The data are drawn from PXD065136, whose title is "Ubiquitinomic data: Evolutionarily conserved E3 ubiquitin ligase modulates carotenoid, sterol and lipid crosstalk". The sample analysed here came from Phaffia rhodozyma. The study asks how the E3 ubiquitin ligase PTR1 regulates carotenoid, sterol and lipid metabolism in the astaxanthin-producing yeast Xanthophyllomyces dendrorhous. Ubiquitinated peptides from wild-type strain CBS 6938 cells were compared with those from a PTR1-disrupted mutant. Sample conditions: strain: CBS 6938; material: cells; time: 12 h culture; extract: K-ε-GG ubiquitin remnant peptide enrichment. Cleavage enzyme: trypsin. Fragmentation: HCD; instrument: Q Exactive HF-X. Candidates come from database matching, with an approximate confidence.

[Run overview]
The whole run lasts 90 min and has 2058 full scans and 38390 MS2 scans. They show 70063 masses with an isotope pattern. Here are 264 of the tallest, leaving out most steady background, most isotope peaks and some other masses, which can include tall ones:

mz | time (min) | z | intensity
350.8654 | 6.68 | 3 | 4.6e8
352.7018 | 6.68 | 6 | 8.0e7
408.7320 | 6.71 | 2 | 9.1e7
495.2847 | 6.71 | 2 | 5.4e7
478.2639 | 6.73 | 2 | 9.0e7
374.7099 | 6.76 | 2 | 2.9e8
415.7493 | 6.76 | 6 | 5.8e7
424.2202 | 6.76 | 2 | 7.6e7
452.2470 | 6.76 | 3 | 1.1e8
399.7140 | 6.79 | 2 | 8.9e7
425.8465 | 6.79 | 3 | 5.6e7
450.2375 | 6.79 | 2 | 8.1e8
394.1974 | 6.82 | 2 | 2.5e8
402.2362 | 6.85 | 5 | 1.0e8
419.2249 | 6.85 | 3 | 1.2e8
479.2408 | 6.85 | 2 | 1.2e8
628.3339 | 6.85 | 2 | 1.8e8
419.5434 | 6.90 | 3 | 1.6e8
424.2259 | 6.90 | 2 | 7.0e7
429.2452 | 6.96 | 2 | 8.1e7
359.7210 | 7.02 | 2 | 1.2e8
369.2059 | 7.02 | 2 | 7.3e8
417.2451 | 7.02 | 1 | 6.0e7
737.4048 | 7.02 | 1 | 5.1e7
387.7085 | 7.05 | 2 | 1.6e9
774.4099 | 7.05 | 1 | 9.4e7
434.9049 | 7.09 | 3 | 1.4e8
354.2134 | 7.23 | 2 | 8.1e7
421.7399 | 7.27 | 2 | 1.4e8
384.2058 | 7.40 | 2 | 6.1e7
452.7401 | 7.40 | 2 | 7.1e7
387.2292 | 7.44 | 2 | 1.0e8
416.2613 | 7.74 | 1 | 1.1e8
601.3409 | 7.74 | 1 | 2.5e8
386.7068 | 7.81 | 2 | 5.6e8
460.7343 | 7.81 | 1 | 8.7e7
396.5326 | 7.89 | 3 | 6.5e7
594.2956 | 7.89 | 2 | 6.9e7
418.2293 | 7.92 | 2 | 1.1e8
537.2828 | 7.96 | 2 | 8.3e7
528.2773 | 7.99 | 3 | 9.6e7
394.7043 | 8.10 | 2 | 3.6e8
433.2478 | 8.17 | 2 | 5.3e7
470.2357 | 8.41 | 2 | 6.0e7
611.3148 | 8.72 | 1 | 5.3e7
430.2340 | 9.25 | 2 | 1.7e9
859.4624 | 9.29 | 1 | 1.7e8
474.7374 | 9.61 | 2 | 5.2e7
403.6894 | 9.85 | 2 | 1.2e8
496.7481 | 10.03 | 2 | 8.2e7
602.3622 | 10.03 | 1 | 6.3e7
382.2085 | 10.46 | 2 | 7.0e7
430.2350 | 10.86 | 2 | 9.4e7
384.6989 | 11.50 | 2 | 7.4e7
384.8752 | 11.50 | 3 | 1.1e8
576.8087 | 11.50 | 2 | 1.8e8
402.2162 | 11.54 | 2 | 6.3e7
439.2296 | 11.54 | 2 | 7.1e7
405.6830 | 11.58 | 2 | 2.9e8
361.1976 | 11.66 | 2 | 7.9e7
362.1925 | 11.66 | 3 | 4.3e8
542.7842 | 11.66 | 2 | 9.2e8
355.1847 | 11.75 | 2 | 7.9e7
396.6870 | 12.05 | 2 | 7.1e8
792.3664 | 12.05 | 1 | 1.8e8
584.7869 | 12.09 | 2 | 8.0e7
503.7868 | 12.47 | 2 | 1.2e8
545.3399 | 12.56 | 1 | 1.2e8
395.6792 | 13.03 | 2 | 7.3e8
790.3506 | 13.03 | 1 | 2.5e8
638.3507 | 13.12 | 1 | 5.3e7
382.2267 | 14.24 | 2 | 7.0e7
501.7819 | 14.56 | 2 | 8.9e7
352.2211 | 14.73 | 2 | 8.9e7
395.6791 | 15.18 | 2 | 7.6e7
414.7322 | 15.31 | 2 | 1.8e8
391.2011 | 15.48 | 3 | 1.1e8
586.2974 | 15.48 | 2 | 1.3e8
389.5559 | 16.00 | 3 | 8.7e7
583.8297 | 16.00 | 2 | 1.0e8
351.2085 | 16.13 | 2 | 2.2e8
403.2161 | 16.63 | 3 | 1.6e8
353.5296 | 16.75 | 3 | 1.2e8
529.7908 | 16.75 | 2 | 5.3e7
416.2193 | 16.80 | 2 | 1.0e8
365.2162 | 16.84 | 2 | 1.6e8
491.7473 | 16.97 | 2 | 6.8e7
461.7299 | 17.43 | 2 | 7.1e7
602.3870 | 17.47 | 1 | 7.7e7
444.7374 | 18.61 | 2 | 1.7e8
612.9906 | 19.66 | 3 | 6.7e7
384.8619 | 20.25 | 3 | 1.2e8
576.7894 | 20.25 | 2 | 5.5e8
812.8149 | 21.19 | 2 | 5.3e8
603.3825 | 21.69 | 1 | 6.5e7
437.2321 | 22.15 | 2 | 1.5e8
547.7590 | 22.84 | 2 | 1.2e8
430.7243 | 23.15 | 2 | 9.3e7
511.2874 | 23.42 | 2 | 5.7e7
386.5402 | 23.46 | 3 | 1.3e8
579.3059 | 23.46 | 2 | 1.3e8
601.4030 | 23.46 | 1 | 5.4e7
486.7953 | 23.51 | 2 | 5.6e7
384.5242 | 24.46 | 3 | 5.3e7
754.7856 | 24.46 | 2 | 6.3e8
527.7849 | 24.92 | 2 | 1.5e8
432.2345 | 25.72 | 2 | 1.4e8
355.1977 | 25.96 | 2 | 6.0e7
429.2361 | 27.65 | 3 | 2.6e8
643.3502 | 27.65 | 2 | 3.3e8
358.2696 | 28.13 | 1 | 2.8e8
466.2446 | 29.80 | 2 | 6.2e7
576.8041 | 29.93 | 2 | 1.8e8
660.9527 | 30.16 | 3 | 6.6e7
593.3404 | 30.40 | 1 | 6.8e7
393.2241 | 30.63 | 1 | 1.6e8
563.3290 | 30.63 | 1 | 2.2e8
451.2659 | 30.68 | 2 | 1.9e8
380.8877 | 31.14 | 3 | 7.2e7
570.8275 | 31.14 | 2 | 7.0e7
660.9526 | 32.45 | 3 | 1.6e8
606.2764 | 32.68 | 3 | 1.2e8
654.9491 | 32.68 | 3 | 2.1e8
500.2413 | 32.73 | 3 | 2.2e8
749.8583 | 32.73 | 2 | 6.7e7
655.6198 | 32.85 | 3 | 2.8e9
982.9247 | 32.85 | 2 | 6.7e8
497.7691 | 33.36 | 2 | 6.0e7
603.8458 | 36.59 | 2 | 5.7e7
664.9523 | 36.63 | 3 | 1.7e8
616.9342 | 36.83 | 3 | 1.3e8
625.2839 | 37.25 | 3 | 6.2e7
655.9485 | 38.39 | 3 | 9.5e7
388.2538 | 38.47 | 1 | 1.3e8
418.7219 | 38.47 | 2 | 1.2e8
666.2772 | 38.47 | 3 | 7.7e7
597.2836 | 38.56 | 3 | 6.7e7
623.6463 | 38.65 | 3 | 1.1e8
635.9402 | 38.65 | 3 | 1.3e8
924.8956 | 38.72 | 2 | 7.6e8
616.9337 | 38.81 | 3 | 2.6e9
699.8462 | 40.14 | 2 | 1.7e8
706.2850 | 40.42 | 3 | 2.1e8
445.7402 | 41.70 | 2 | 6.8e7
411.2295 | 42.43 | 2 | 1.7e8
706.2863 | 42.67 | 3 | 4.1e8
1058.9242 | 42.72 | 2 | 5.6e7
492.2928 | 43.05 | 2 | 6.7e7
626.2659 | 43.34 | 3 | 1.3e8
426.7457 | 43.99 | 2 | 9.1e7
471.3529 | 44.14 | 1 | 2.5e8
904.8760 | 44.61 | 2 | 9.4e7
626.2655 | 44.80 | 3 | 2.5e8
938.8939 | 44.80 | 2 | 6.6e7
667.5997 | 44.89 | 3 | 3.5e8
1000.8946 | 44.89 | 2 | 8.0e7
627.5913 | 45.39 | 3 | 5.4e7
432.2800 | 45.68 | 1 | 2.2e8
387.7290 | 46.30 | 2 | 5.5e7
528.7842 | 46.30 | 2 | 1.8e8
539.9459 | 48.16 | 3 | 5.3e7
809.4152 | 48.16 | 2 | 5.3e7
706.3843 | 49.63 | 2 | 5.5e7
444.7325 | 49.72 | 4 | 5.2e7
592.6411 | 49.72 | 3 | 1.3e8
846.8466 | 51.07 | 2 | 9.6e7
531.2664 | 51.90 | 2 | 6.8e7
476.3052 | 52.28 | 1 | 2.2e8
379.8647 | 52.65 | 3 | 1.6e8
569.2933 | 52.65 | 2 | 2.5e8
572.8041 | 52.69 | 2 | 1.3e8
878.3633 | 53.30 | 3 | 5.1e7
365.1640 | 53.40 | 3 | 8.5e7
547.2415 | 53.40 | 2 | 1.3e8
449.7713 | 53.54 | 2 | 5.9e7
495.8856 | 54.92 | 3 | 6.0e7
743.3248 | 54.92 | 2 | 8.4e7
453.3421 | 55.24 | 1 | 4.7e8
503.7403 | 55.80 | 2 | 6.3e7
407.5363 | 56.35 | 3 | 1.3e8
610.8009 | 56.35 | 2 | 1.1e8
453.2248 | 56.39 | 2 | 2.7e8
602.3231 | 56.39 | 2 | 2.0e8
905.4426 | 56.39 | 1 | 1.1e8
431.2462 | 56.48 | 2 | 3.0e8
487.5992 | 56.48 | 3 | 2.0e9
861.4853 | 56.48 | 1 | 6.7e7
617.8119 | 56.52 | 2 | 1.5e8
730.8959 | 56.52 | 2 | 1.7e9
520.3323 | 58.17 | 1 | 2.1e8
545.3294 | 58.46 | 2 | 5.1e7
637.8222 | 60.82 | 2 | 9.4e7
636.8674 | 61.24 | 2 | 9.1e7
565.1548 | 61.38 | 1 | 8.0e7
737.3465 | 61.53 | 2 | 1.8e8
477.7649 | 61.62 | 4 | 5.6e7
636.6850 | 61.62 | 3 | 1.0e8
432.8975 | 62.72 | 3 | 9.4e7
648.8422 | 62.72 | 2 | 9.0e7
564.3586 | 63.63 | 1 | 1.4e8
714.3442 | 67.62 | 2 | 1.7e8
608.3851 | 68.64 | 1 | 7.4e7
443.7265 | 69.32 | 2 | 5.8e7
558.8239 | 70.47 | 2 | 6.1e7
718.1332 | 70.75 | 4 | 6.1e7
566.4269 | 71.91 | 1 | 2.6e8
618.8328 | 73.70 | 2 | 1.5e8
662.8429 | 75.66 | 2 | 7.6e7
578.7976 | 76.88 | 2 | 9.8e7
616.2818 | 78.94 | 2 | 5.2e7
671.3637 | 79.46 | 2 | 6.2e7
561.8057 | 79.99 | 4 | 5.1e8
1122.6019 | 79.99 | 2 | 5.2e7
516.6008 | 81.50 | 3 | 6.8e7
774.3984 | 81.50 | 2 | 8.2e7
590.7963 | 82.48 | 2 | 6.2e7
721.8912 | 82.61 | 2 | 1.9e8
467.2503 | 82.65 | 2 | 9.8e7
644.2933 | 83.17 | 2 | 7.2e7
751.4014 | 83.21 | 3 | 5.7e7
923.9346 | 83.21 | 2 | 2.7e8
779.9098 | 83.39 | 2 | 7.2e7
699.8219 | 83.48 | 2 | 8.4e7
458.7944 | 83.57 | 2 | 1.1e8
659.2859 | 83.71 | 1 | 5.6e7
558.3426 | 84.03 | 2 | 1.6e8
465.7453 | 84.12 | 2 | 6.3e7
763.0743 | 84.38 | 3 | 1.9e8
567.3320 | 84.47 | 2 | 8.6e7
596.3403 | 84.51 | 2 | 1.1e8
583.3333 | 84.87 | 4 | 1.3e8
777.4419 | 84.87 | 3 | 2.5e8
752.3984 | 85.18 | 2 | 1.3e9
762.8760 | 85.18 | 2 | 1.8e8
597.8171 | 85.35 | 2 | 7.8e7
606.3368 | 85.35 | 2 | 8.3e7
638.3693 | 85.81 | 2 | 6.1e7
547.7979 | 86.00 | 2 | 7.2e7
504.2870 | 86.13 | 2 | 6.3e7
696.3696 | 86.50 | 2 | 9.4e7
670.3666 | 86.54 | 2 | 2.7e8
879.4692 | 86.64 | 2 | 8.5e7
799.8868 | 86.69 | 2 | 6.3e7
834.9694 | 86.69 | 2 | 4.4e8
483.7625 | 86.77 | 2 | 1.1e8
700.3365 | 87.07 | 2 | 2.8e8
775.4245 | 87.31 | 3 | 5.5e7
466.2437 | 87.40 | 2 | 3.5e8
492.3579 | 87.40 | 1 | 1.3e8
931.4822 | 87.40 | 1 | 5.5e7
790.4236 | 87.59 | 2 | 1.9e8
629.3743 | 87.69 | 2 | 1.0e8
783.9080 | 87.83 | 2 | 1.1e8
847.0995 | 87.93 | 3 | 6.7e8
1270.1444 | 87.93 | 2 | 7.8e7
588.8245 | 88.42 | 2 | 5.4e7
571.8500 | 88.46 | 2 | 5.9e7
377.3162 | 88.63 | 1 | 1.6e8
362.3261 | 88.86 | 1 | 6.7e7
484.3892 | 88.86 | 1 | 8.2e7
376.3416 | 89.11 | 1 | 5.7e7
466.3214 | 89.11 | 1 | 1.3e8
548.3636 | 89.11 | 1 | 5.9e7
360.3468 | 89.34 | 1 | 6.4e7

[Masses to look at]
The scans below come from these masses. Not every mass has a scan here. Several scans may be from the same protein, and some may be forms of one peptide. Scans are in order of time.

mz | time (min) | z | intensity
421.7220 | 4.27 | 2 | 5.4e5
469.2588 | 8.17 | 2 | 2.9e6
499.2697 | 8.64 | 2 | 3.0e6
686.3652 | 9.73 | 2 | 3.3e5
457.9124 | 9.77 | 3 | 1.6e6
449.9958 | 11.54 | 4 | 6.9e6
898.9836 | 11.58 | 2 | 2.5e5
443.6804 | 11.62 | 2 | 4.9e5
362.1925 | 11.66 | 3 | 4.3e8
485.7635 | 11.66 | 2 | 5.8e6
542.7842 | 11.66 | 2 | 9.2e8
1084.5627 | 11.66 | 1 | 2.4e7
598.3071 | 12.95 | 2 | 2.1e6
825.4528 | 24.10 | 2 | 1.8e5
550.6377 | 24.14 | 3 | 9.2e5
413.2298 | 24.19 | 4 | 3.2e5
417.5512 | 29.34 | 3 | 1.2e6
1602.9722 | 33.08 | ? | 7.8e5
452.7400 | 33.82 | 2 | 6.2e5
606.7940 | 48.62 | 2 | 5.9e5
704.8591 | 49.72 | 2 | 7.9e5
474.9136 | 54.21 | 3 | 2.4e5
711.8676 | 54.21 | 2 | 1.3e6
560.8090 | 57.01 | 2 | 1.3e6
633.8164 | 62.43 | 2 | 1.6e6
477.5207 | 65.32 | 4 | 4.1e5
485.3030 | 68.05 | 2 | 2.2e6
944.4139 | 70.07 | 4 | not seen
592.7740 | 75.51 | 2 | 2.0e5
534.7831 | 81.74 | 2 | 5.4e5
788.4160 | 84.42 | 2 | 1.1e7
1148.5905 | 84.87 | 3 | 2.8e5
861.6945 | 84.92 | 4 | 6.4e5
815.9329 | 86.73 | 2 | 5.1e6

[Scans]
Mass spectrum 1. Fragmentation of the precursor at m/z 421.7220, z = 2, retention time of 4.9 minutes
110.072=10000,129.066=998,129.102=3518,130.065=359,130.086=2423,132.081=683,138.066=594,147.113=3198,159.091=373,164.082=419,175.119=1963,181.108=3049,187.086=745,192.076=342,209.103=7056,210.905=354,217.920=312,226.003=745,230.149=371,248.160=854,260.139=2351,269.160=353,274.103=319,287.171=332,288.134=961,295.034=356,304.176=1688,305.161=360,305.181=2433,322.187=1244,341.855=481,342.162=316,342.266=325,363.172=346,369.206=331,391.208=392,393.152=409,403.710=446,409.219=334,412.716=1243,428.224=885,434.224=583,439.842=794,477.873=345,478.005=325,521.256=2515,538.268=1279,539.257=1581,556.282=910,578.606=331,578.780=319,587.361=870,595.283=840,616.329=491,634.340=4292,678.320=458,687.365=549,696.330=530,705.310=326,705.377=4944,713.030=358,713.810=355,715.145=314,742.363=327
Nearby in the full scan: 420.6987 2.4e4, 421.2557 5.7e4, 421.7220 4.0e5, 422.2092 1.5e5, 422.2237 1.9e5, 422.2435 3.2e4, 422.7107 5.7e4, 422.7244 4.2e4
Peptide: HAISEGTK [0.99]
Source protein: Histone H2B (A0A0F7SVE7, Phaffia rhodozyma)
Assigned peaks:
  110.07 imm H
  129.10 y1-H2O
  130.09 y1-NH3
  147.11 y1
  181.11 a2
  209.10 b2
  230.15 y2-H2O
  248.16 y2
  274.10 int(SEG)
  287.17 y3-H2O
  304.18 b3-H2O
  305.18 y3
  322.19 b3
  391.21 b4-H2O
  409.22 b4
  412.72 precursor-H2O++
  434.22 y4
  521.26 y5
  595.28 b6
  616.33 y6-H2O
  634.34 y6
  678.32 b7-H2O
  687.37 y7-H2O
  696.33 b7
  705.38 y7

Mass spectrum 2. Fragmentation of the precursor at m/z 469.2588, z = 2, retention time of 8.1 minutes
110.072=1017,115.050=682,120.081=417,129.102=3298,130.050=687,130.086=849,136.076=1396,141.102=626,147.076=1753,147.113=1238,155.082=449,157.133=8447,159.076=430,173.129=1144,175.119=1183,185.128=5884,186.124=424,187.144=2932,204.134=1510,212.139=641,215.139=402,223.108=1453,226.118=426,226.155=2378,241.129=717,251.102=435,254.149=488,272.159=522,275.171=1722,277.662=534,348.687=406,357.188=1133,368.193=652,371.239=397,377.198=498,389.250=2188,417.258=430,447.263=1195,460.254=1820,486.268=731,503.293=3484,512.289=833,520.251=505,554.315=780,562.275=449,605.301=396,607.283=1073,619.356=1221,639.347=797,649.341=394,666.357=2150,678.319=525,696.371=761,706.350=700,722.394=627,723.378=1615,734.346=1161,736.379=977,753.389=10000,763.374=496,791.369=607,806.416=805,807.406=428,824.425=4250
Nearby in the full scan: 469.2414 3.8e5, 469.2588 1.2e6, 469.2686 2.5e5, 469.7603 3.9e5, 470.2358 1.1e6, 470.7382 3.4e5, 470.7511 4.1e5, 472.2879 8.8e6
Peptide: LASYNK[GG]K [0.99]
Source protein: Histone H2B (A0A0F7SVE7, Phaffia rhodozyma)
Assigned peaks:
  129.10 y1-H2O
  130.09 y1-NH3
  136.08 imm Y
  147.11 y1
  157.13 a2
  159.08 int(AS)
  185.13 b2
  223.11 int(SY-CO)
  251.10 int(SY)
  254.15 b3-H2O
  272.16 b3
  357.19 int(NK[GG])
  368.19 y5-H2O++
  371.24 y2-H2O
  377.20 y5++
  389.25 y2
  460.25 precursor-H2O++
  486.27 y3-NH3
  503.29 y3
  520.25 int(YNK[GG])
  607.28 int(SYNK[GG])
  666.36 y4
  753.39 y5
  806.42 y6-H2O
  807.41 y6-NH3
  824.43 y6

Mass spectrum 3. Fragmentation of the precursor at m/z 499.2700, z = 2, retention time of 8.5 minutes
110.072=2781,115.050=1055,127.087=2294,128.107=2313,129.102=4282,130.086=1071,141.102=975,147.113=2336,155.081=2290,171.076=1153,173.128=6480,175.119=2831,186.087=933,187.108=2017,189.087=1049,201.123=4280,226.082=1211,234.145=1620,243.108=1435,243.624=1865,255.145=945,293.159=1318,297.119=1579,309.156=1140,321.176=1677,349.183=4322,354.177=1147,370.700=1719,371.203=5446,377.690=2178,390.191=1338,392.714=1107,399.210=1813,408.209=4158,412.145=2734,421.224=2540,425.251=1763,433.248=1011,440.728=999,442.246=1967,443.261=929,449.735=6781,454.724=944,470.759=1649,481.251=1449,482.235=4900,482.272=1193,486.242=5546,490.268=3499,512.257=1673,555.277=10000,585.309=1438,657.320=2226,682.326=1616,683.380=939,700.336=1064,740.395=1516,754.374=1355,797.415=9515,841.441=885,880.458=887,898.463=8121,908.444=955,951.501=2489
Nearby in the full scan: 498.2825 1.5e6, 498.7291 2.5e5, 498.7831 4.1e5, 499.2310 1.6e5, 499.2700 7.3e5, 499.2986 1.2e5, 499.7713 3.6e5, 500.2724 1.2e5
Peptide: VTK[GG]FSSSK [0.99]
Source protein: Histone H2B (A0A0F7SVE7, Phaffia rhodozyma)
Assigned peaks:
  129.10 y1-H2O
  130.09 y1-NH3
  147.11 y1
  173.13 a2
  201.12 b2
  234.15 y2
  321.18 y3
  399.21 y6++
  408.21 y4
  425.25 b3-H2O
  440.73 y7-H2O++
  443.26 b3
  449.74 y7++
  490.27 precursor-H2O++
  555.28 y5
  797.42 y6
  880.46 y7-H2O
  898.46 y7

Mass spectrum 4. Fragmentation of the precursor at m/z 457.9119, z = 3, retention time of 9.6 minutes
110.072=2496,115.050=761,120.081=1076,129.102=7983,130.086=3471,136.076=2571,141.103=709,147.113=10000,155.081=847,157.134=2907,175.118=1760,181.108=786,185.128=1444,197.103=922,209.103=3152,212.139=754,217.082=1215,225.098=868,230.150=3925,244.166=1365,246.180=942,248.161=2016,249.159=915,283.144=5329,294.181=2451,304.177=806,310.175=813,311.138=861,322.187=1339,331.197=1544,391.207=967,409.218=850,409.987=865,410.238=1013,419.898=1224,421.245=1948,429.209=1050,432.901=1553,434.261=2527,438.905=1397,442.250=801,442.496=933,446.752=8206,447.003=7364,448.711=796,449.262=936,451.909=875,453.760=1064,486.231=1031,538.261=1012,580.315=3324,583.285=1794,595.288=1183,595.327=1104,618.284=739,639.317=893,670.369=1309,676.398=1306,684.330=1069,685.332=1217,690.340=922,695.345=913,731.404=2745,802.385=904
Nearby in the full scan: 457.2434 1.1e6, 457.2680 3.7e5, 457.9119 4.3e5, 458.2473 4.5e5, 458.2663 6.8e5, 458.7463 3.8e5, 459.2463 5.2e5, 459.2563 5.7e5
Relative to scan 1, the neutral mass is about 529.28 Da heavier. Shared peaks include that scan's b2, b3, b4, b6, y1 and y2.
Peptide: HAISEGTK[GG]SVTK [0.99]
Source protein: Histone H2B (A0A0F7SVE7, Phaffia rhodozyma)
Assigned peaks:
  110.07 imm H
  129.10 y1-H2O
  130.09 y1-NH3
  147.11 y1
  181.11 a2
  209.10 b2
  230.15 y2-H2O
  248.16 y2
  304.18 b3-H2O
  322.19 b3
  391.21 b4-H2O
  409.22 b4
  434.26 y4
  451.91 precursor-H2O+++
  538.26 b5
  595.29 b6
  676.40 y5

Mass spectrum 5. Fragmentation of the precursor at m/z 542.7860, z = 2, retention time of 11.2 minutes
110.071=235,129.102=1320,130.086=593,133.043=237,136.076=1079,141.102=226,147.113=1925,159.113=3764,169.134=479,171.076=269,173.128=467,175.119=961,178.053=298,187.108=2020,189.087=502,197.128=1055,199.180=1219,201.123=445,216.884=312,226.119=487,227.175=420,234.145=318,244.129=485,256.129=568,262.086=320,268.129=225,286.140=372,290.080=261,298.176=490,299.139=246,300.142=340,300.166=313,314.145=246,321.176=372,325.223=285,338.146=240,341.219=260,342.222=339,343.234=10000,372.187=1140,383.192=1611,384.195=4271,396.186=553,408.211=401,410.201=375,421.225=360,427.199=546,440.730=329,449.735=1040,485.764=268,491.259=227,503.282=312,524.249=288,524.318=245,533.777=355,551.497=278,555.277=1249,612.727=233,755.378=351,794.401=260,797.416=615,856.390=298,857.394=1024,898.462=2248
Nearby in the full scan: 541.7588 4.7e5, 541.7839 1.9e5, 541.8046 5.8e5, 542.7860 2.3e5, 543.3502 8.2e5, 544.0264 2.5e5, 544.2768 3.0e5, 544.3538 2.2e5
Against scan 3, this peptide measures about 87.03 Da heavier. Recurring here: scan 3's y1, y2, y3, y4, y5, y6, y7 and y7++.
Peptide: SVTK[GG]FSSSK [0.99]
Source protein: Histone H2B (A0A0F7SVE7, Phaffia rhodozyma)
Assigned peaks:
  129.10 y1-H2O
  130.09 y1-NH3
  147.11 y1
  159.11 a2
  187.11 b2
  234.15 y2
  321.18 y3
  408.21 y4
  440.73 y7-H2O++
  449.74 y7++
  491.26 int(TK[GG]F)
  533.78 precursor-H2O++
  555.28 y5
  797.42 y6
  898.46 y7

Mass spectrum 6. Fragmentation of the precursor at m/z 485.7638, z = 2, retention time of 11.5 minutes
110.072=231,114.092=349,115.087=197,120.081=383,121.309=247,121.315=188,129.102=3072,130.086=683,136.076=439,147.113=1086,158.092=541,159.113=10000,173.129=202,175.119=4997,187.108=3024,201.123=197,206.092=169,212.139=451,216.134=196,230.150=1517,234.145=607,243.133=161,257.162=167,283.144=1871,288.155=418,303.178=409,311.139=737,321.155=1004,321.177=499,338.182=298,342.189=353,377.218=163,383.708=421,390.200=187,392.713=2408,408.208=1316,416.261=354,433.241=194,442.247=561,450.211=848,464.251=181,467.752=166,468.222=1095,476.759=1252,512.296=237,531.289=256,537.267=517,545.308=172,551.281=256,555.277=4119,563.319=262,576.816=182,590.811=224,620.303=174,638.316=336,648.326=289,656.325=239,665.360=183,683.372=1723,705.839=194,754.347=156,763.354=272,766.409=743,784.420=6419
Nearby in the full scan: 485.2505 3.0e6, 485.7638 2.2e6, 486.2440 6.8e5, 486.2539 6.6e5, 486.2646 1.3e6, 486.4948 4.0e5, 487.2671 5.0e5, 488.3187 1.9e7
Compared with scan 5, the neutral mass is about 114.04 Da lighter. The peaks in common include scan 5's b2, y1, y2, y3, y4 and y5. Shifted by that mass, divided by the ion's charge: that scan's y6 to 683.37, y7 to 784.42, y7++ to 392.71.
Peptide: SVTKFSSSK [0.99]
Source protein: Histone H2B (A0A0F7SVE7, Phaffia rhodozyma)
Assigned peaks:
  120.08 imm F
  129.10 y1-H2O
  130.09 y1-NH3
  147.11 y1
  159.11 a2
  173.13 int(VT-CO)
  187.11 b2
  201.12 int(VT)
  212.14 int(TK-H2O)
  216.13 y2-H2O
  230.15 int(TK)
  234.15 y2
  288.16 b3
  321.18 y3
  342.19 y6++
  377.22 int(TKF)
  383.71 y7-H2O++
  390.20 y4-H2O
  392.71 y7++
  408.21 y4
  433.24 y8-H2O++
  442.25 y8++
  464.25 int(TKFS)
  476.76 precursor-H2O++
  537.27 y5-H2O
  545.31 b5-H2O
  555.28 y5
  563.32 b5
  665.36 y6-H2O
  683.37 y6
  766.41 y7-H2O
  784.42 y7

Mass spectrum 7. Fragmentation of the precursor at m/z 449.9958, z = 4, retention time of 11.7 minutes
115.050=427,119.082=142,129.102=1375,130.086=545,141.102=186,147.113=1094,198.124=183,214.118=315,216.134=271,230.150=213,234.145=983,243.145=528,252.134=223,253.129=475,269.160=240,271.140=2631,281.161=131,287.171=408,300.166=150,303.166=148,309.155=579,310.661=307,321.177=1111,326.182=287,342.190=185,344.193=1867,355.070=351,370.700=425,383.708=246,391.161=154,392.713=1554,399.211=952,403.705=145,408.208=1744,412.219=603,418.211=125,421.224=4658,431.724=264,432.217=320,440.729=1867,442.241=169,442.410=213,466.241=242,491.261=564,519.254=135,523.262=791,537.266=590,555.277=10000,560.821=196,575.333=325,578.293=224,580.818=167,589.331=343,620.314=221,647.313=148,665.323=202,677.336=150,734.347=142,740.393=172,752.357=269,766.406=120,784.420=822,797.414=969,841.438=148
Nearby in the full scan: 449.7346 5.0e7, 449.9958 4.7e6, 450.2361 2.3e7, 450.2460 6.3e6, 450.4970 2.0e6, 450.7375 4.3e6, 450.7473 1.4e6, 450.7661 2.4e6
Peptide: HAISEGTKSVTKFSSSK picked at isotope +3 [0.90]
Source protein: Histone H2B (A0A0F7SVE7, Phaffia rhodozyma)
Assigned peaks:
  129.10 y1-H2O
  130.09 y1-NH3
  147.11 y1
  216.13 y2-H2O
  230.15 int(TK)
  234.15 y2
  269.16 int(GTK-H2O)
  287.17 int(GTK)
  303.17 y3-H2O
  321.18 y3
  342.19 y6++
  383.71 y7-H2O++
  392.71 y7++
  408.21 y4
  537.27 y5-H2O
  555.28 y5
  766.41 y7-H2O
  784.42 y7

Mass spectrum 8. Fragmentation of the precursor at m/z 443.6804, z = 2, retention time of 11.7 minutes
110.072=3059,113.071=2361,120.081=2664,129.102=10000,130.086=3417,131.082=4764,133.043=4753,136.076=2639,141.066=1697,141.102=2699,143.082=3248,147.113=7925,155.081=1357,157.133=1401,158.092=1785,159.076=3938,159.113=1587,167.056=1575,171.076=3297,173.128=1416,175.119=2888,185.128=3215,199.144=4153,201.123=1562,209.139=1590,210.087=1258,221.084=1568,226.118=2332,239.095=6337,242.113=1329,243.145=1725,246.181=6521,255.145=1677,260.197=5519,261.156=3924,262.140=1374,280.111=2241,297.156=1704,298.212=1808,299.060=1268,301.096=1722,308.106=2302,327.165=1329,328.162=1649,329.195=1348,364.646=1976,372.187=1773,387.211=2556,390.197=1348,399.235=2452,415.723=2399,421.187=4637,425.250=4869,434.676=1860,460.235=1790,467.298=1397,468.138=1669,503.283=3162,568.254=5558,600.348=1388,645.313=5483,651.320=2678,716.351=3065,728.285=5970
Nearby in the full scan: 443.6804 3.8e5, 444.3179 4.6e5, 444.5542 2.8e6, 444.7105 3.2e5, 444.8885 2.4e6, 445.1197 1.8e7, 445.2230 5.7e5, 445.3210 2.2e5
Peptide: GTC[Carbamidomethyl]FC[Carbamidomethyl]NK [0.90]
Source protein: Mss4-like (A0A0F7SI66, Phaffia rhodozyma)
Assigned peaks:
  120.08 imm F
  129.10 y1-H2O
  130.09 y1-NH3
  131.08 a2
  133.04 imm C(cam)
  141.07 b2-H2O
  147.11 y1
  159.08 b2
  243.15 y2-H2O
  261.16 y2
  301.10 b3-H2O
  364.65 y5++
  421.19 y3
  434.68 precursor-H2O++
  468.14 int(C[Carbamidomethyl]FC[Carbamidomethyl])
  568.25 y4
  728.29 y5

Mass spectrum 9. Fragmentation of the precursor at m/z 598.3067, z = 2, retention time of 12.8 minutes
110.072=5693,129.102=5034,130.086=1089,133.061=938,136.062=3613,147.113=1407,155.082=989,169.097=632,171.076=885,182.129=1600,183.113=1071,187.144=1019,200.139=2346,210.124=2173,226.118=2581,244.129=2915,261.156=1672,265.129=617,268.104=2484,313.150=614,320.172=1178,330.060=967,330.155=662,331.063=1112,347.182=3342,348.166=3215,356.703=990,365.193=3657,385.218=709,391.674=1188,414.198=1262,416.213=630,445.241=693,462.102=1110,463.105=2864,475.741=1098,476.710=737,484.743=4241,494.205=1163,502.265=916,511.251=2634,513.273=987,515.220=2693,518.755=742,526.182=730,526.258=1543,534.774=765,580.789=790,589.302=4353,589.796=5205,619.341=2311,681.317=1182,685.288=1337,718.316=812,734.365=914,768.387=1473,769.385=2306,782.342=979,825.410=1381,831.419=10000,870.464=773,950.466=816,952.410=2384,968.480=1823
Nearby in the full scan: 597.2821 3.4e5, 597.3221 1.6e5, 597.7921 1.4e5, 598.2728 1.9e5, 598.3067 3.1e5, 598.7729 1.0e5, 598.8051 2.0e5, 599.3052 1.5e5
Peptide: QVHPDTGISNK [0.99]
Source protein: Histone H2B (A0A0F7SVE7, Phaffia rhodozyma)
Assigned peaks:
  110.07 imm H
  129.10 y1-H2O
  130.09 y1-NH3
  147.11 y1
  200.14 a2
  210.12 b2-H2O
  244.13 y2-NH3
  261.16 y2
  347.18 b3-H2O
  348.17 b3-NH3
  365.19 b3
  416.21 y8++
  475.74 y9-H2O++
  484.74 y9++
  589.30 precursor-H2O++
  589.80 precursor-NH3++
  619.34 y6
  718.32 b7-NH3
  734.37 y7
  831.42 y8
  950.47 y9-H2O
  968.48 y9

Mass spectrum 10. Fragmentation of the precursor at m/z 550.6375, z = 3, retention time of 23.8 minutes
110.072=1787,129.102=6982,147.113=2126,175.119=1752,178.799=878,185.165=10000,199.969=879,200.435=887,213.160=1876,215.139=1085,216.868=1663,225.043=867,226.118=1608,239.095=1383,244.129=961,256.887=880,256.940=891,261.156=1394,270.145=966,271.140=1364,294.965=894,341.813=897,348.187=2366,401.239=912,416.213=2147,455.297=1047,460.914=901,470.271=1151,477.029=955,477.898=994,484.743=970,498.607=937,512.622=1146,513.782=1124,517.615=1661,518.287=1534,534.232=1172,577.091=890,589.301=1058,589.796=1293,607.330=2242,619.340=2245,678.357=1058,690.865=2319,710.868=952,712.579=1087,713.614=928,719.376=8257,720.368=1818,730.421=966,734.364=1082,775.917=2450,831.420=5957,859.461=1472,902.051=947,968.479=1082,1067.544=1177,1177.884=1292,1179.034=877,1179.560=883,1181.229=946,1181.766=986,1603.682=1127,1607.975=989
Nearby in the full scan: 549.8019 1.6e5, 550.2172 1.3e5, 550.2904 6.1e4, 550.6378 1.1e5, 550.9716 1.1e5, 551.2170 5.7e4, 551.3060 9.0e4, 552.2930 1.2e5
Against scan 9, this peptide measures about 454.29 Da heavier. Shared peaks include scan 9's y1, y2, y6, y7, y8, y8++, y9 and y9++.
Peptide: VLK[GG]QVHPDTGISNK [0.99]
Source protein: Histone H2B (A0A0F7SVE7, Phaffia rhodozyma)
Assigned peaks:
  110.07 imm H
  129.10 y1-H2O
  147.11 y1
  185.17 a2
  213.16 b2
  244.13 y2-NH3
  261.16 y2
  348.19 y3
  401.24 b6-H2O++
  416.21 y8++
  455.30 b3
  470.27 int(K[GG]QV)
  484.74 y9++
  517.62 y13+++
  589.30 y11-H2O++
  589.80 y11-NH3++
  607.33 int(K[GG]QVH)
  619.34 y6
  710.87 y12-NH3++
  719.38 y12++
  734.36 y7
  775.92 y13++
  831.42 y8
  968.48 y9
  1067.54 y10

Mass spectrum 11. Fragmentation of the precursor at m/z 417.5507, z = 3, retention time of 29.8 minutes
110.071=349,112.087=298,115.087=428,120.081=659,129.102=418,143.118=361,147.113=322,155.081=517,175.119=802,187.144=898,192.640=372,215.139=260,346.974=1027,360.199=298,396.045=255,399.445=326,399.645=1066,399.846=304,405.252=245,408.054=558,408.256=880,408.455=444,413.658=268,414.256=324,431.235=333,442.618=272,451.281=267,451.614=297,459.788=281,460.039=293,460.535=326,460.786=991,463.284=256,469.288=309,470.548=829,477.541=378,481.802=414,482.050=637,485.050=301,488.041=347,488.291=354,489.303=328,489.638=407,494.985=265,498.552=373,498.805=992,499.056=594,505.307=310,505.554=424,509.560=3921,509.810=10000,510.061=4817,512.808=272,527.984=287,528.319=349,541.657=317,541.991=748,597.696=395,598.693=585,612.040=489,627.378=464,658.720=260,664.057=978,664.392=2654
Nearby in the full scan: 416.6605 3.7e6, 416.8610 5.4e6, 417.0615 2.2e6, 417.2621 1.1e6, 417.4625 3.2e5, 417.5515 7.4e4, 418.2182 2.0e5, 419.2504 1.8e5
Peptide: unknown

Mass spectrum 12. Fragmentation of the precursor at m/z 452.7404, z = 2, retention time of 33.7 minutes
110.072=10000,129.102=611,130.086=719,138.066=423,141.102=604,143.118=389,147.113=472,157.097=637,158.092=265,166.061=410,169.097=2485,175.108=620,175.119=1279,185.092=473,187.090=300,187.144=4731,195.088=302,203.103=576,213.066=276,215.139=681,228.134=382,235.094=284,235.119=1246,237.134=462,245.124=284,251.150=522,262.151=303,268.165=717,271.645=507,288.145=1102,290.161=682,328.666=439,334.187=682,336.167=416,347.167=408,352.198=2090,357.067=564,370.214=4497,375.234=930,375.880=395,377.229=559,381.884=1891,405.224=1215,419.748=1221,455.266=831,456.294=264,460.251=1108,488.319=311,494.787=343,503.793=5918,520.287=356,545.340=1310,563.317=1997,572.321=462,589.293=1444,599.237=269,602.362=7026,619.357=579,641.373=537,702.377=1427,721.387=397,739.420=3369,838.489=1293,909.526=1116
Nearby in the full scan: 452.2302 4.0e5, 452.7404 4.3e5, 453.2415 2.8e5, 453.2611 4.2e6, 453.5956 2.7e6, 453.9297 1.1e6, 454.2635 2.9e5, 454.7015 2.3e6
Peptide: TTIELGDR [0.90]
Source protein: Calcium-transporting ATPase (A0A0F7SFB3, Phaffia rhodozyma)
Assigned peaks:
  158.09 y1-NH3
  175.11 a2
  175.12 y1
  185.09 b2-H2O
  203.10 b2
  347.17 y3
  460.25 y4
  589.29 y5
  702.38 y6

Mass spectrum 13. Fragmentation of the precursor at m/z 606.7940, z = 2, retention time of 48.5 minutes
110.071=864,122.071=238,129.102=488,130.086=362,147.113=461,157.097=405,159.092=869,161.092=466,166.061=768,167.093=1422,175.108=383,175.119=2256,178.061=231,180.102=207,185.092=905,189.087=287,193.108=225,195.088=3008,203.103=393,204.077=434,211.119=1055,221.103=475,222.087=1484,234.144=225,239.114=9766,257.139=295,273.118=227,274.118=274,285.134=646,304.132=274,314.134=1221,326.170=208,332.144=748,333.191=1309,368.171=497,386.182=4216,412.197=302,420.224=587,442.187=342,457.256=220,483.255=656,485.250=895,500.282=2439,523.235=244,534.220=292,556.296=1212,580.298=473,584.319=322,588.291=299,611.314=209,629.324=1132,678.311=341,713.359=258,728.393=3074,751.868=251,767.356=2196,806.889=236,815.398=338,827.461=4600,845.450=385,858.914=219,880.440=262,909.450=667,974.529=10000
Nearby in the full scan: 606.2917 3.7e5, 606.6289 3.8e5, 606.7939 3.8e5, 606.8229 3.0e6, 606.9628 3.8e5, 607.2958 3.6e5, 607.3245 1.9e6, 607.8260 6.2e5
Peptide: TTEIPFSSDSK picked at isotope +1 [0.85]
Source protein: Calcium-transporting ATPase (A0A0F7SFB3, Phaffia rhodozyma)
Assigned peaks:
  129.10 y1-H2O
  130.09 y1-NH3
  147.11 y1
  175.11 a2
  185.09 b2-H2O
  203.10 b2
  234.14 y2
  314.13 b3-H2O
  332.14 b3
  523.24 y5
  767.36 y7
  880.44 y8

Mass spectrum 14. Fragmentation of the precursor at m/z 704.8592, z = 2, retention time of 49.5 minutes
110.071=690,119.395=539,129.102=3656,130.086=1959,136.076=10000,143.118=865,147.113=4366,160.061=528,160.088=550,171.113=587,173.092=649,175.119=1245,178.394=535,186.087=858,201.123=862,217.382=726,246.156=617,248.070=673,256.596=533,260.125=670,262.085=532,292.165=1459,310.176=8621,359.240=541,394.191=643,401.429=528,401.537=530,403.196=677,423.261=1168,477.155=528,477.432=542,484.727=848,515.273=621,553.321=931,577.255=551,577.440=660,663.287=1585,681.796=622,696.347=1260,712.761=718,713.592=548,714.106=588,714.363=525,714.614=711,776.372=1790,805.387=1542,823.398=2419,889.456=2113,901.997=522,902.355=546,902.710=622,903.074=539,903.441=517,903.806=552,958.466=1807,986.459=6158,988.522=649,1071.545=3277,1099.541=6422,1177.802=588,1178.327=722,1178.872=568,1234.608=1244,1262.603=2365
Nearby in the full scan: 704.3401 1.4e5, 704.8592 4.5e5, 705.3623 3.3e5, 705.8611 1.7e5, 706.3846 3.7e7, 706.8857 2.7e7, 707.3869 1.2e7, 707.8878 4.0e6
Peptide: RVETYSSYIYK [0.90]
Source protein: a variant or close relative of Histone H2B (A0A0F7SVE7, Phaffia rhodozyma)
Assigned peaks:
  129.10 y1-H2O
  130.09 y1-NH3
  136.08 imm Y
  147.11 y1
  292.17 y2-H2O
  310.18 y2
  403.20 b7-H2O++
  423.26 y3
  484.73 b8-H2O++
  696.35 precursor-NH3++
  805.39 b7-H2O
  823.40 b7
  958.47 a8
  986.46 b8
  1071.55 a9
  1099.54 b9
  1234.61 y10-H2O
  1262.60 b10
Probable second peptide in the scan: ATSC[Carbamidomethyl]VLIC[Carbamidomethyl]EAQR (2+, m/z 704.34): b2 173.09, y1 175.12, b3 260.13, y5 663.29, y6 776.37, y7 889.46, y8 988.52

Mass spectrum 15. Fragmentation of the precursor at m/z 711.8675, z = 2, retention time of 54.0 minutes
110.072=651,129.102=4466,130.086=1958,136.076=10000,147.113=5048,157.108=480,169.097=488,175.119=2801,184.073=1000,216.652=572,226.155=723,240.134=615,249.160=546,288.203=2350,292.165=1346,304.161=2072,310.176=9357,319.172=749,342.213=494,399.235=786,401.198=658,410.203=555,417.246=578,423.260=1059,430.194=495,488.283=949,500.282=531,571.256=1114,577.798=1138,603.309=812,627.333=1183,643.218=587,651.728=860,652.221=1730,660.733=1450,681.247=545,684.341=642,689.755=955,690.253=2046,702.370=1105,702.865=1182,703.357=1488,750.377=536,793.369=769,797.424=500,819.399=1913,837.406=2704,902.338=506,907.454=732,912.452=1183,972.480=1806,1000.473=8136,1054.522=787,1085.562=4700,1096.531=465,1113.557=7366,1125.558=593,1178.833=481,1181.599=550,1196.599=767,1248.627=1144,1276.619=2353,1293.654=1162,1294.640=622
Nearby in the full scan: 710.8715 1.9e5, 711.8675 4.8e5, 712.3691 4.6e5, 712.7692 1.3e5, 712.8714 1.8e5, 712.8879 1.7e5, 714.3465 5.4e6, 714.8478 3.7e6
Peptide: RIETYSSYIYK [0.99]
Source protein: Histone H2B (A0A0F7SVE7, Phaffia rhodozyma)
Assigned peaks:
  129.10 y1-H2O
  130.09 y1-NH3
  136.08 imm Y
  147.11 y1
  292.17 y2-H2O
  310.18 y2
  399.24 b3
  410.20 b7-H2O++
  423.26 y3
  500.28 b4
  702.87 precursor-H2O++
  703.36 precursor-NH3++
  750.38 b6
  819.40 b7-H2O
  837.41 b7
  972.48 a8
  1000.47 b8
  1085.56 a9
  1096.53 b9-NH3
  1113.56 b9
  1248.63 a10
  1276.62 b10

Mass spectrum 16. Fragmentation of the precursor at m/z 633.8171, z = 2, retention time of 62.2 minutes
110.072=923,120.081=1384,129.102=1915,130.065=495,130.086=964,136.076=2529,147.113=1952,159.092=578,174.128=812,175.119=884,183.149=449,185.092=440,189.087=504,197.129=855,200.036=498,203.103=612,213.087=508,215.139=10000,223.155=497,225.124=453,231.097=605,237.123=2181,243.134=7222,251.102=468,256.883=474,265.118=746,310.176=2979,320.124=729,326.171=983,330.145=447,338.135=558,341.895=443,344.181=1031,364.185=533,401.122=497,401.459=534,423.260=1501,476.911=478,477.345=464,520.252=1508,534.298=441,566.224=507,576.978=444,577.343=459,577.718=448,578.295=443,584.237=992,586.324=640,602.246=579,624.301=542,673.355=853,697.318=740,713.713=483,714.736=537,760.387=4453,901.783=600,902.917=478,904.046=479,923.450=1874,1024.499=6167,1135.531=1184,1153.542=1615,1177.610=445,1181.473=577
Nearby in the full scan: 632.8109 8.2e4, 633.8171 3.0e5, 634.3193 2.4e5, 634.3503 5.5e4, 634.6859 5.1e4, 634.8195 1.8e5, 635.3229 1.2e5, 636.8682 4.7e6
Compared with scan 15, this peptide measures about 156.10 Da lighter. Recurring here: that scan's y1, y2 and y3. Moved by the same mass: that scan's b3 to 243.13 (b2 here), b4 to 344.18 (b3 here).
Peptide: IETYSSYIYK [0.99]
Source protein: Histone H2B (A0A0F7SVE7, Phaffia rhodozyma)
Assigned peaks:
  129.10 y1-H2O
  130.09 y1-NH3
  136.08 imm Y
  147.11 y1
  203.10 int(ET-CO)
  213.09 int(ET-H2O)
  215.14 a2
  225.12 b2-H2O
  231.10 int(ET)
  237.12 int(TY-CO)
  243.13 b2
  251.10 int(YS)
  265.12 int(TY)
  310.18 y2
  320.12 int(YSS-H2O)
  326.17 b3-H2O
  338.14 int(YSS)
  344.18 b3
  364.19 int(SYI)
  423.26 y3
  586.32 y4
  673.36 y5
  760.39 y6
  923.45 y7
  1024.50 y8
  1135.53 y9-H2O
  1153.54 y9

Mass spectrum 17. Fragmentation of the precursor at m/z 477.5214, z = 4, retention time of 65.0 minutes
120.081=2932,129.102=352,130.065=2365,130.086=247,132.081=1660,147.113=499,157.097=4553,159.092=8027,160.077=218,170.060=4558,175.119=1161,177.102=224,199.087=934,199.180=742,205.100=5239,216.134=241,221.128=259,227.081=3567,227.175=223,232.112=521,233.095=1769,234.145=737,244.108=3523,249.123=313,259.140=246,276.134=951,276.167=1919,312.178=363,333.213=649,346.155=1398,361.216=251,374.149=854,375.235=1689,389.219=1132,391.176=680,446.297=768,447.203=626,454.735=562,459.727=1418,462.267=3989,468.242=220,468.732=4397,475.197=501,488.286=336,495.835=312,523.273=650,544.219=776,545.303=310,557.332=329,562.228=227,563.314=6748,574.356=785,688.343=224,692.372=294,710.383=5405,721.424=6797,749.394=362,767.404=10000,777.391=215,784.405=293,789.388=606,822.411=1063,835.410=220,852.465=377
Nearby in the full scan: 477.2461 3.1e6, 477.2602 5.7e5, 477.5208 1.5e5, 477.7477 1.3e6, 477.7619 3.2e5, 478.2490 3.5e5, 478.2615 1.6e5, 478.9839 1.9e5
Peptide: LILPGELSKHAISEGTK[GG] [0.50] / LILPGELSK[GG]HAISEGTK [0.10]
Source protein: Histone H2B (A0A0F7SVE7, Phaffia rhodozyma), if the peptide is right
Assigned peaks (best match):
  199.18 a2
  227.18 b2
  523.27 y14+++
  784.41 y14++
Probable second peptide in the scan: WGFTSVTR (2+, m/z 477.25): y1 175.12, b2 244.11, y2 276.17, y3 375.24, b3 391.18, y4 462.27, y5 563.31, y6 710.38, y7 767.40

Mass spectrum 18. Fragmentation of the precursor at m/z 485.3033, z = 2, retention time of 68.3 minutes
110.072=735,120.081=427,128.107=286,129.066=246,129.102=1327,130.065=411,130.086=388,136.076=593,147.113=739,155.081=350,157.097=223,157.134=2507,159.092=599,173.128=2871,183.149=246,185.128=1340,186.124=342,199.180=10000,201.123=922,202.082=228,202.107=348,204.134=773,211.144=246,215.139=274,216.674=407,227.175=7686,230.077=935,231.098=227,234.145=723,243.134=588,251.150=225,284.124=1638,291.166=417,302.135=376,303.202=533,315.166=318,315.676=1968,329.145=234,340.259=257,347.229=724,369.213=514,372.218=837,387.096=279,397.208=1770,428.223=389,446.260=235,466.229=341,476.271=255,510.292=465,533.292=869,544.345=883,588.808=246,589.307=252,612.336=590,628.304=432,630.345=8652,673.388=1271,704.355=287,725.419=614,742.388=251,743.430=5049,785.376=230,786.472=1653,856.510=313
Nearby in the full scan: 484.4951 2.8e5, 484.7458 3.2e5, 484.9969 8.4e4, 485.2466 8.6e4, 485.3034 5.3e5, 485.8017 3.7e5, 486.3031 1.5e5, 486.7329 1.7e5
Peptide: LILPGELSK [0.99]
Source protein: Histone H2B (A0A0F7SVE7, Phaffia rhodozyma)
Assigned peaks:
  129.10 y1-H2O
  130.09 y1-NH3
  147.11 y1
  155.08 int(PG)
  173.13 int(LS-CO)
  183.15 int(LP-CO)
  199.18 a2
  201.12 int(LS)
  211.14 int(LP)
  215.14 int(EL-CO)
  227.18 b2
  234.15 y2
  243.13 int(EL)
  284.12 int(PGE)
  315.68 y6++
  340.26 b3
  347.23 y3
  372.22 y7++
  397.21 int(LPGE)
  476.27 y4
  533.29 y5
  612.34 y6-H2O
  630.35 y6
  725.42 y7-H2O
  743.43 y7
  856.51 y8

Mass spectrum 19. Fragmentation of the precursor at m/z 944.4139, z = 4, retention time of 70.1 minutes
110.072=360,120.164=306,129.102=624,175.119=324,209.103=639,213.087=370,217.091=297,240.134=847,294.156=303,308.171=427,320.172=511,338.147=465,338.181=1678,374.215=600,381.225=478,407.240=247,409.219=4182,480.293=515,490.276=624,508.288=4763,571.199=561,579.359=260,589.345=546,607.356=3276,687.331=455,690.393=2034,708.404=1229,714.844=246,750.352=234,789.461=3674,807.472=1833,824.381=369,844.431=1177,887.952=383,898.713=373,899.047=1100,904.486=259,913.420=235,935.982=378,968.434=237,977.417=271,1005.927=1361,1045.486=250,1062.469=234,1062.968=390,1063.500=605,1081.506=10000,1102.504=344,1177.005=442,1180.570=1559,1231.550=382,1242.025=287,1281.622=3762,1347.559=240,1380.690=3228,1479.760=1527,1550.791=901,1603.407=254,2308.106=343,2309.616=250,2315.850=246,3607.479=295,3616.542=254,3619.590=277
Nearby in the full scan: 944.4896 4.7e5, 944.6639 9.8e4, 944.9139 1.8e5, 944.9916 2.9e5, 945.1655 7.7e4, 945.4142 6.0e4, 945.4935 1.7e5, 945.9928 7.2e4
Peptide: EKPPDQTDGLPDEGGDIGSYEDEVEGGSMSK[GG]EHR [0.90]
Source protein: Uncharacterized conserved protein (A0A0F7SXA9, Phaffia rhodozyma)
Assigned peaks:
  110.07 imm H
  175.12 y1
  240.13 b2-H2O
  571.20 int(PDEGGD)
  898.71 y24+++
  899.05 y24+++ isotope
  968.43 b9
  977.42 y16++
  1005.93 y17++
  1045.49 y8
  1062.47 y18++
  1062.97 y18++ isotope
  1063.50 b10-H2O
  1102.50 y9
  1177.01 y21++
  1231.55 y10
  1347.56 y24++

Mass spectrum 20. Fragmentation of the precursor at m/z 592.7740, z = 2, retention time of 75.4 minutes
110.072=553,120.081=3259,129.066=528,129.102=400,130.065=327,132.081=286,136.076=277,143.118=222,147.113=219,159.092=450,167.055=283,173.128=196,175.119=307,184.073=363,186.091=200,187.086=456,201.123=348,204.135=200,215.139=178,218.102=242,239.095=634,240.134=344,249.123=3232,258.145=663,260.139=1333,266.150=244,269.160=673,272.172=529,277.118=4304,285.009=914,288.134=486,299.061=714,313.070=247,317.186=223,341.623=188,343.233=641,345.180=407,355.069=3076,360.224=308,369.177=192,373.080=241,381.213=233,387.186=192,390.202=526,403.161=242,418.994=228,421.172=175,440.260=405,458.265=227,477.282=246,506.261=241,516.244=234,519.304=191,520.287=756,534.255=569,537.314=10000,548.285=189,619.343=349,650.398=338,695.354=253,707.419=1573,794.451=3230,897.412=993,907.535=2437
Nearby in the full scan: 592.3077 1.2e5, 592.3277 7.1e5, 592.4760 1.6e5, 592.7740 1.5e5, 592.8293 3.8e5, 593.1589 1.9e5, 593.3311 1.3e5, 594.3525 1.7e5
Peptide: TWSDFGMGVGK [0.90]
Source protein: Uncharacterized protein (A0A0F7SRV3, Phaffia rhodozyma)
Assigned peaks:
  120.08 imm F
  129.10 y1-H2O
  147.11 y1
  159.09 imm W
  204.14 y2
  260.14 a2
  288.13 b2
  360.22 y4
  548.29 y6
  695.35 y7
  897.41 y9

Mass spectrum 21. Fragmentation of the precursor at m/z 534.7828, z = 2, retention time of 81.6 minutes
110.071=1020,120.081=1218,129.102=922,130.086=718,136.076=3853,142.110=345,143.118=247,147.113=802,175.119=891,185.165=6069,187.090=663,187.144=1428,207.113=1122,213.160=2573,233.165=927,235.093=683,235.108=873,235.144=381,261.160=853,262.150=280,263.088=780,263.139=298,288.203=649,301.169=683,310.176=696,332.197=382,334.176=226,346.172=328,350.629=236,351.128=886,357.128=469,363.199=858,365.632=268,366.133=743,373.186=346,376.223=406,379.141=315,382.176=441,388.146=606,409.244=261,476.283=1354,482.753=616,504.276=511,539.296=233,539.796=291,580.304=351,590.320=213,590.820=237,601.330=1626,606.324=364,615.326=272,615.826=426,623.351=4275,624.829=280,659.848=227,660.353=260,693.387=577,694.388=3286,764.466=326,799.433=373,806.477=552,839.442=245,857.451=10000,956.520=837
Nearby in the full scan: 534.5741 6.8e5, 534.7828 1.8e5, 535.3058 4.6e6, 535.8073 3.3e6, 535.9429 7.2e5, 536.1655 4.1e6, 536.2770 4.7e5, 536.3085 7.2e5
Peptide: MMIISAFQK [0.90]
Source protein: Calcium-transporting ATPase (A0A0F7SFB3, Phaffia rhodozyma)
Assigned peaks:
  120.08 imm F
  129.10 y1-H2O
  130.09 y1-NH3
  147.11 y1
  235.09 a2
  263.09 b2
  580.30 y5
  693.39 y6
  806.48 y7
Probable second peptide in the scan: LVYAFLTSR (2+, m/z 535.31): y1 175.12, b2 213.16, y2 262.15, y3 363.20, b3 376.22, y4 476.28, y5 623.35, y6 694.39, y7 857.45, y8 956.52

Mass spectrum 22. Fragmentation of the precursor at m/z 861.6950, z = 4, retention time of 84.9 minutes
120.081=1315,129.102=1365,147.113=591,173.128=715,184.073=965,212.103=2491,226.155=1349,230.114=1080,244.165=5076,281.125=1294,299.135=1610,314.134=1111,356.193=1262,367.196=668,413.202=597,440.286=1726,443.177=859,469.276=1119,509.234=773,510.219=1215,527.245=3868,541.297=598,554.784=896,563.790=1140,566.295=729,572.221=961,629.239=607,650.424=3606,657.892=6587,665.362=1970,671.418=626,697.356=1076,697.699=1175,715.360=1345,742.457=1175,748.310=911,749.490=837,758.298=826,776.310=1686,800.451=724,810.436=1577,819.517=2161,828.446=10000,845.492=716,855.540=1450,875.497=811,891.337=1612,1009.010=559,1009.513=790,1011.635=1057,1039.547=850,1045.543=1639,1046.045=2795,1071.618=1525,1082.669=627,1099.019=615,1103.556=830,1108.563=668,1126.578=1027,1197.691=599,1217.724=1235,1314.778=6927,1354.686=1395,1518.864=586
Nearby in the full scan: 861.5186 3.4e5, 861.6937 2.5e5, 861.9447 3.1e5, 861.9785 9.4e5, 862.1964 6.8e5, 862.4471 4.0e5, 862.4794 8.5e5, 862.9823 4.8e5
Peptide: KPSLDSSLPNSLDPTDEEGFPPEK[GG]VPLPVPK [0.99]
Source protein: Uncharacterized conserved protein (A0A0F7SXA9, Phaffia rhodozyma)
Assigned peaks:
  120.08 imm F
  129.10 y1-H2O
  147.11 y1
  212.10 int(PN)
  226.16 b2
  244.17 y2
  281.13 int(PNS-H2O)
  299.14 int(PNS)
  314.13 int(DPT)
  413.20 int(PSLD)
  440.29 y4
  443.18 int(PTDE)
  527.25 int(PNSLD)
  541.30 b5
  554.78 b11-H2O++
  563.79 b11++
  566.30 int(PPEK[GG])
  572.22 int(PTDEE)
  629.24 int(PTDEEG)
  650.42 y6
  657.89 y11++
  665.36 int(PPEK[GG]V)
  715.36 b7
  749.49 y7
  800.45 a8
  810.44 b8-H2O
  828.45 b8
  1039.55 b10
  1045.54 y18++
  1046.05 y18++ isotope
  1108.56 b11-H2O
  1126.58 b11
  1217.72 y10
  1314.78 y11
  1354.69 b13
  1518.86 y13

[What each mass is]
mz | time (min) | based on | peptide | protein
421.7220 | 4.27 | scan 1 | HAISEGTK | Histone H2B (A0A0F7SVE7)
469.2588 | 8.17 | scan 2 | LASYNK[GG]K | Histone H2B (A0A0F7SVE7)
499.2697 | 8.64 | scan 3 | VTK[GG]FSSSK | Histone H2B (A0A0F7SVE7)
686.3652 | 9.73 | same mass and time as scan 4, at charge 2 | HAISEGTK[GG]SVTK | Histone H2B (A0A0F7SVE7)
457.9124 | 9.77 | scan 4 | HAISEGTK[GG]SVTK | Histone H2B (A0A0F7SVE7)
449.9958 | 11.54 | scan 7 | HAISEGTKSVTKFSSSK picked at isotope +3 | Histone H2B (A0A0F7SVE7)
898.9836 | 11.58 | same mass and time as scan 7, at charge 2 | HAISEGTKSVTKFSSSK picked at isotope +3 | Histone H2B (A0A0F7SVE7)
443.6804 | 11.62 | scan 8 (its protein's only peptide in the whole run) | GTC[Carbamidomethyl]FC[Carbamidomethyl]NK | Mss4-like (A0A0F7SI66) (rests on one peptide)
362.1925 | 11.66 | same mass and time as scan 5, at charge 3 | SVTK[GG]FSSSK | Histone H2B (A0A0F7SVE7)
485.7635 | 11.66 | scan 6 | SVTKFSSSK | Histone H2B (A0A0F7SVE7)
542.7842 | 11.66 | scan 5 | SVTK[GG]FSSSK | Histone H2B (A0A0F7SVE7)
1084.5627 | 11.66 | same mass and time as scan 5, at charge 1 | SVTK[GG]FSSSK | Histone H2B (A0A0F7SVE7)
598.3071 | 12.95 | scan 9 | QVHPDTGISNK | Histone H2B (A0A0F7SVE7)
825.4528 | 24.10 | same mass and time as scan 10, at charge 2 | VLK[GG]QVHPDTGISNK | Histone H2B (A0A0F7SVE7)
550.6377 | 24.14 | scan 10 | VLK[GG]QVHPDTGISNK | Histone H2B (A0A0F7SVE7)
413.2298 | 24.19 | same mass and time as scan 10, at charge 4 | VLK[GG]QVHPDTGISNK | Histone H2B (A0A0F7SVE7)
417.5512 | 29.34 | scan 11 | unlabelled | -
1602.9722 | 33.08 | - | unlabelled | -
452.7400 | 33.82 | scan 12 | TTIELGDR | Calcium-transporting ATPase (A0A0F7SFB3)
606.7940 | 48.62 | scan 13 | TTEIPFSSDSK picked at isotope +1 | Calcium-transporting ATPase (A0A0F7SFB3)
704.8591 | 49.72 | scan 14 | RVETYSSYIYK | a variant or close relative of Histone H2B (A0A0F7SVE7)
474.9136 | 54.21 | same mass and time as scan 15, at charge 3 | RIETYSSYIYK | Histone H2B (A0A0F7SVE7)
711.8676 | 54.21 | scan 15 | RIETYSSYIYK | Histone H2B (A0A0F7SVE7)
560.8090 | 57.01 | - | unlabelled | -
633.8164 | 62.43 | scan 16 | IETYSSYIYK | Histone H2B (A0A0F7SVE7)
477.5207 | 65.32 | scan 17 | LILPGELSKHAISEGTK[GG] (uncertain) | Histone H2B (A0A0F7SVE7), if the peptide is right
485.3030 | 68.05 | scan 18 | LILPGELSK | Histone H2B (A0A0F7SVE7)
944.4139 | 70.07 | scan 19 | EKPPDQTDGLPDEGGDIGSYEDEVEGGSMSK[GG]EHR | Uncharacterized conserved protein (A0A0F7SXA9)
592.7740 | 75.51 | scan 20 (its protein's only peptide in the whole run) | TWSDFGMGVGK | Uncharacterized protein (A0A0F7SRV3) (rests on one peptide)
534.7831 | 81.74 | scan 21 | MMIISAFQK | Calcium-transporting ATPase (A0A0F7SFB3)
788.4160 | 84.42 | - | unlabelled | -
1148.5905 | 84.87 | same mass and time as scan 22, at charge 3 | KPSLDSSLPNSLDPTDEEGFPPEK[GG]VPLPVPK | Uncharacterized conserved protein (A0A0F7SXA9)
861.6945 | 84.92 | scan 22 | KPSLDSSLPNSLDPTDEEGFPPEK[GG]VPLPVPK | Uncharacterized conserved protein (A0A0F7SXA9)
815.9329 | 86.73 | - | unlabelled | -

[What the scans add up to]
- Scans 1, 2, 3, 4, 5, 6, 7, 9, 10, 14, 15, 16 and 18: 12 peptides of Histone H2B (A0A0F7SVE7, Phaffia rhodozyma) or of its close relatives. Scan 17 may belong here too.
- Scans 12, 13 and 21: 3 peptides of Calcium-transporting ATPase (A0A0F7SFB3, Phaffia rhodozyma). These scans cover residues 312-319, 543-553 and 734-742 of its 1023 residues.
- Scans 19 and 22: 2 peptides of Uncharacterized conserved protein (A0A0F7SXA9, Phaffia rhodozyma). These scans cover residues 269-299 and 367-400 of its 1188 residues.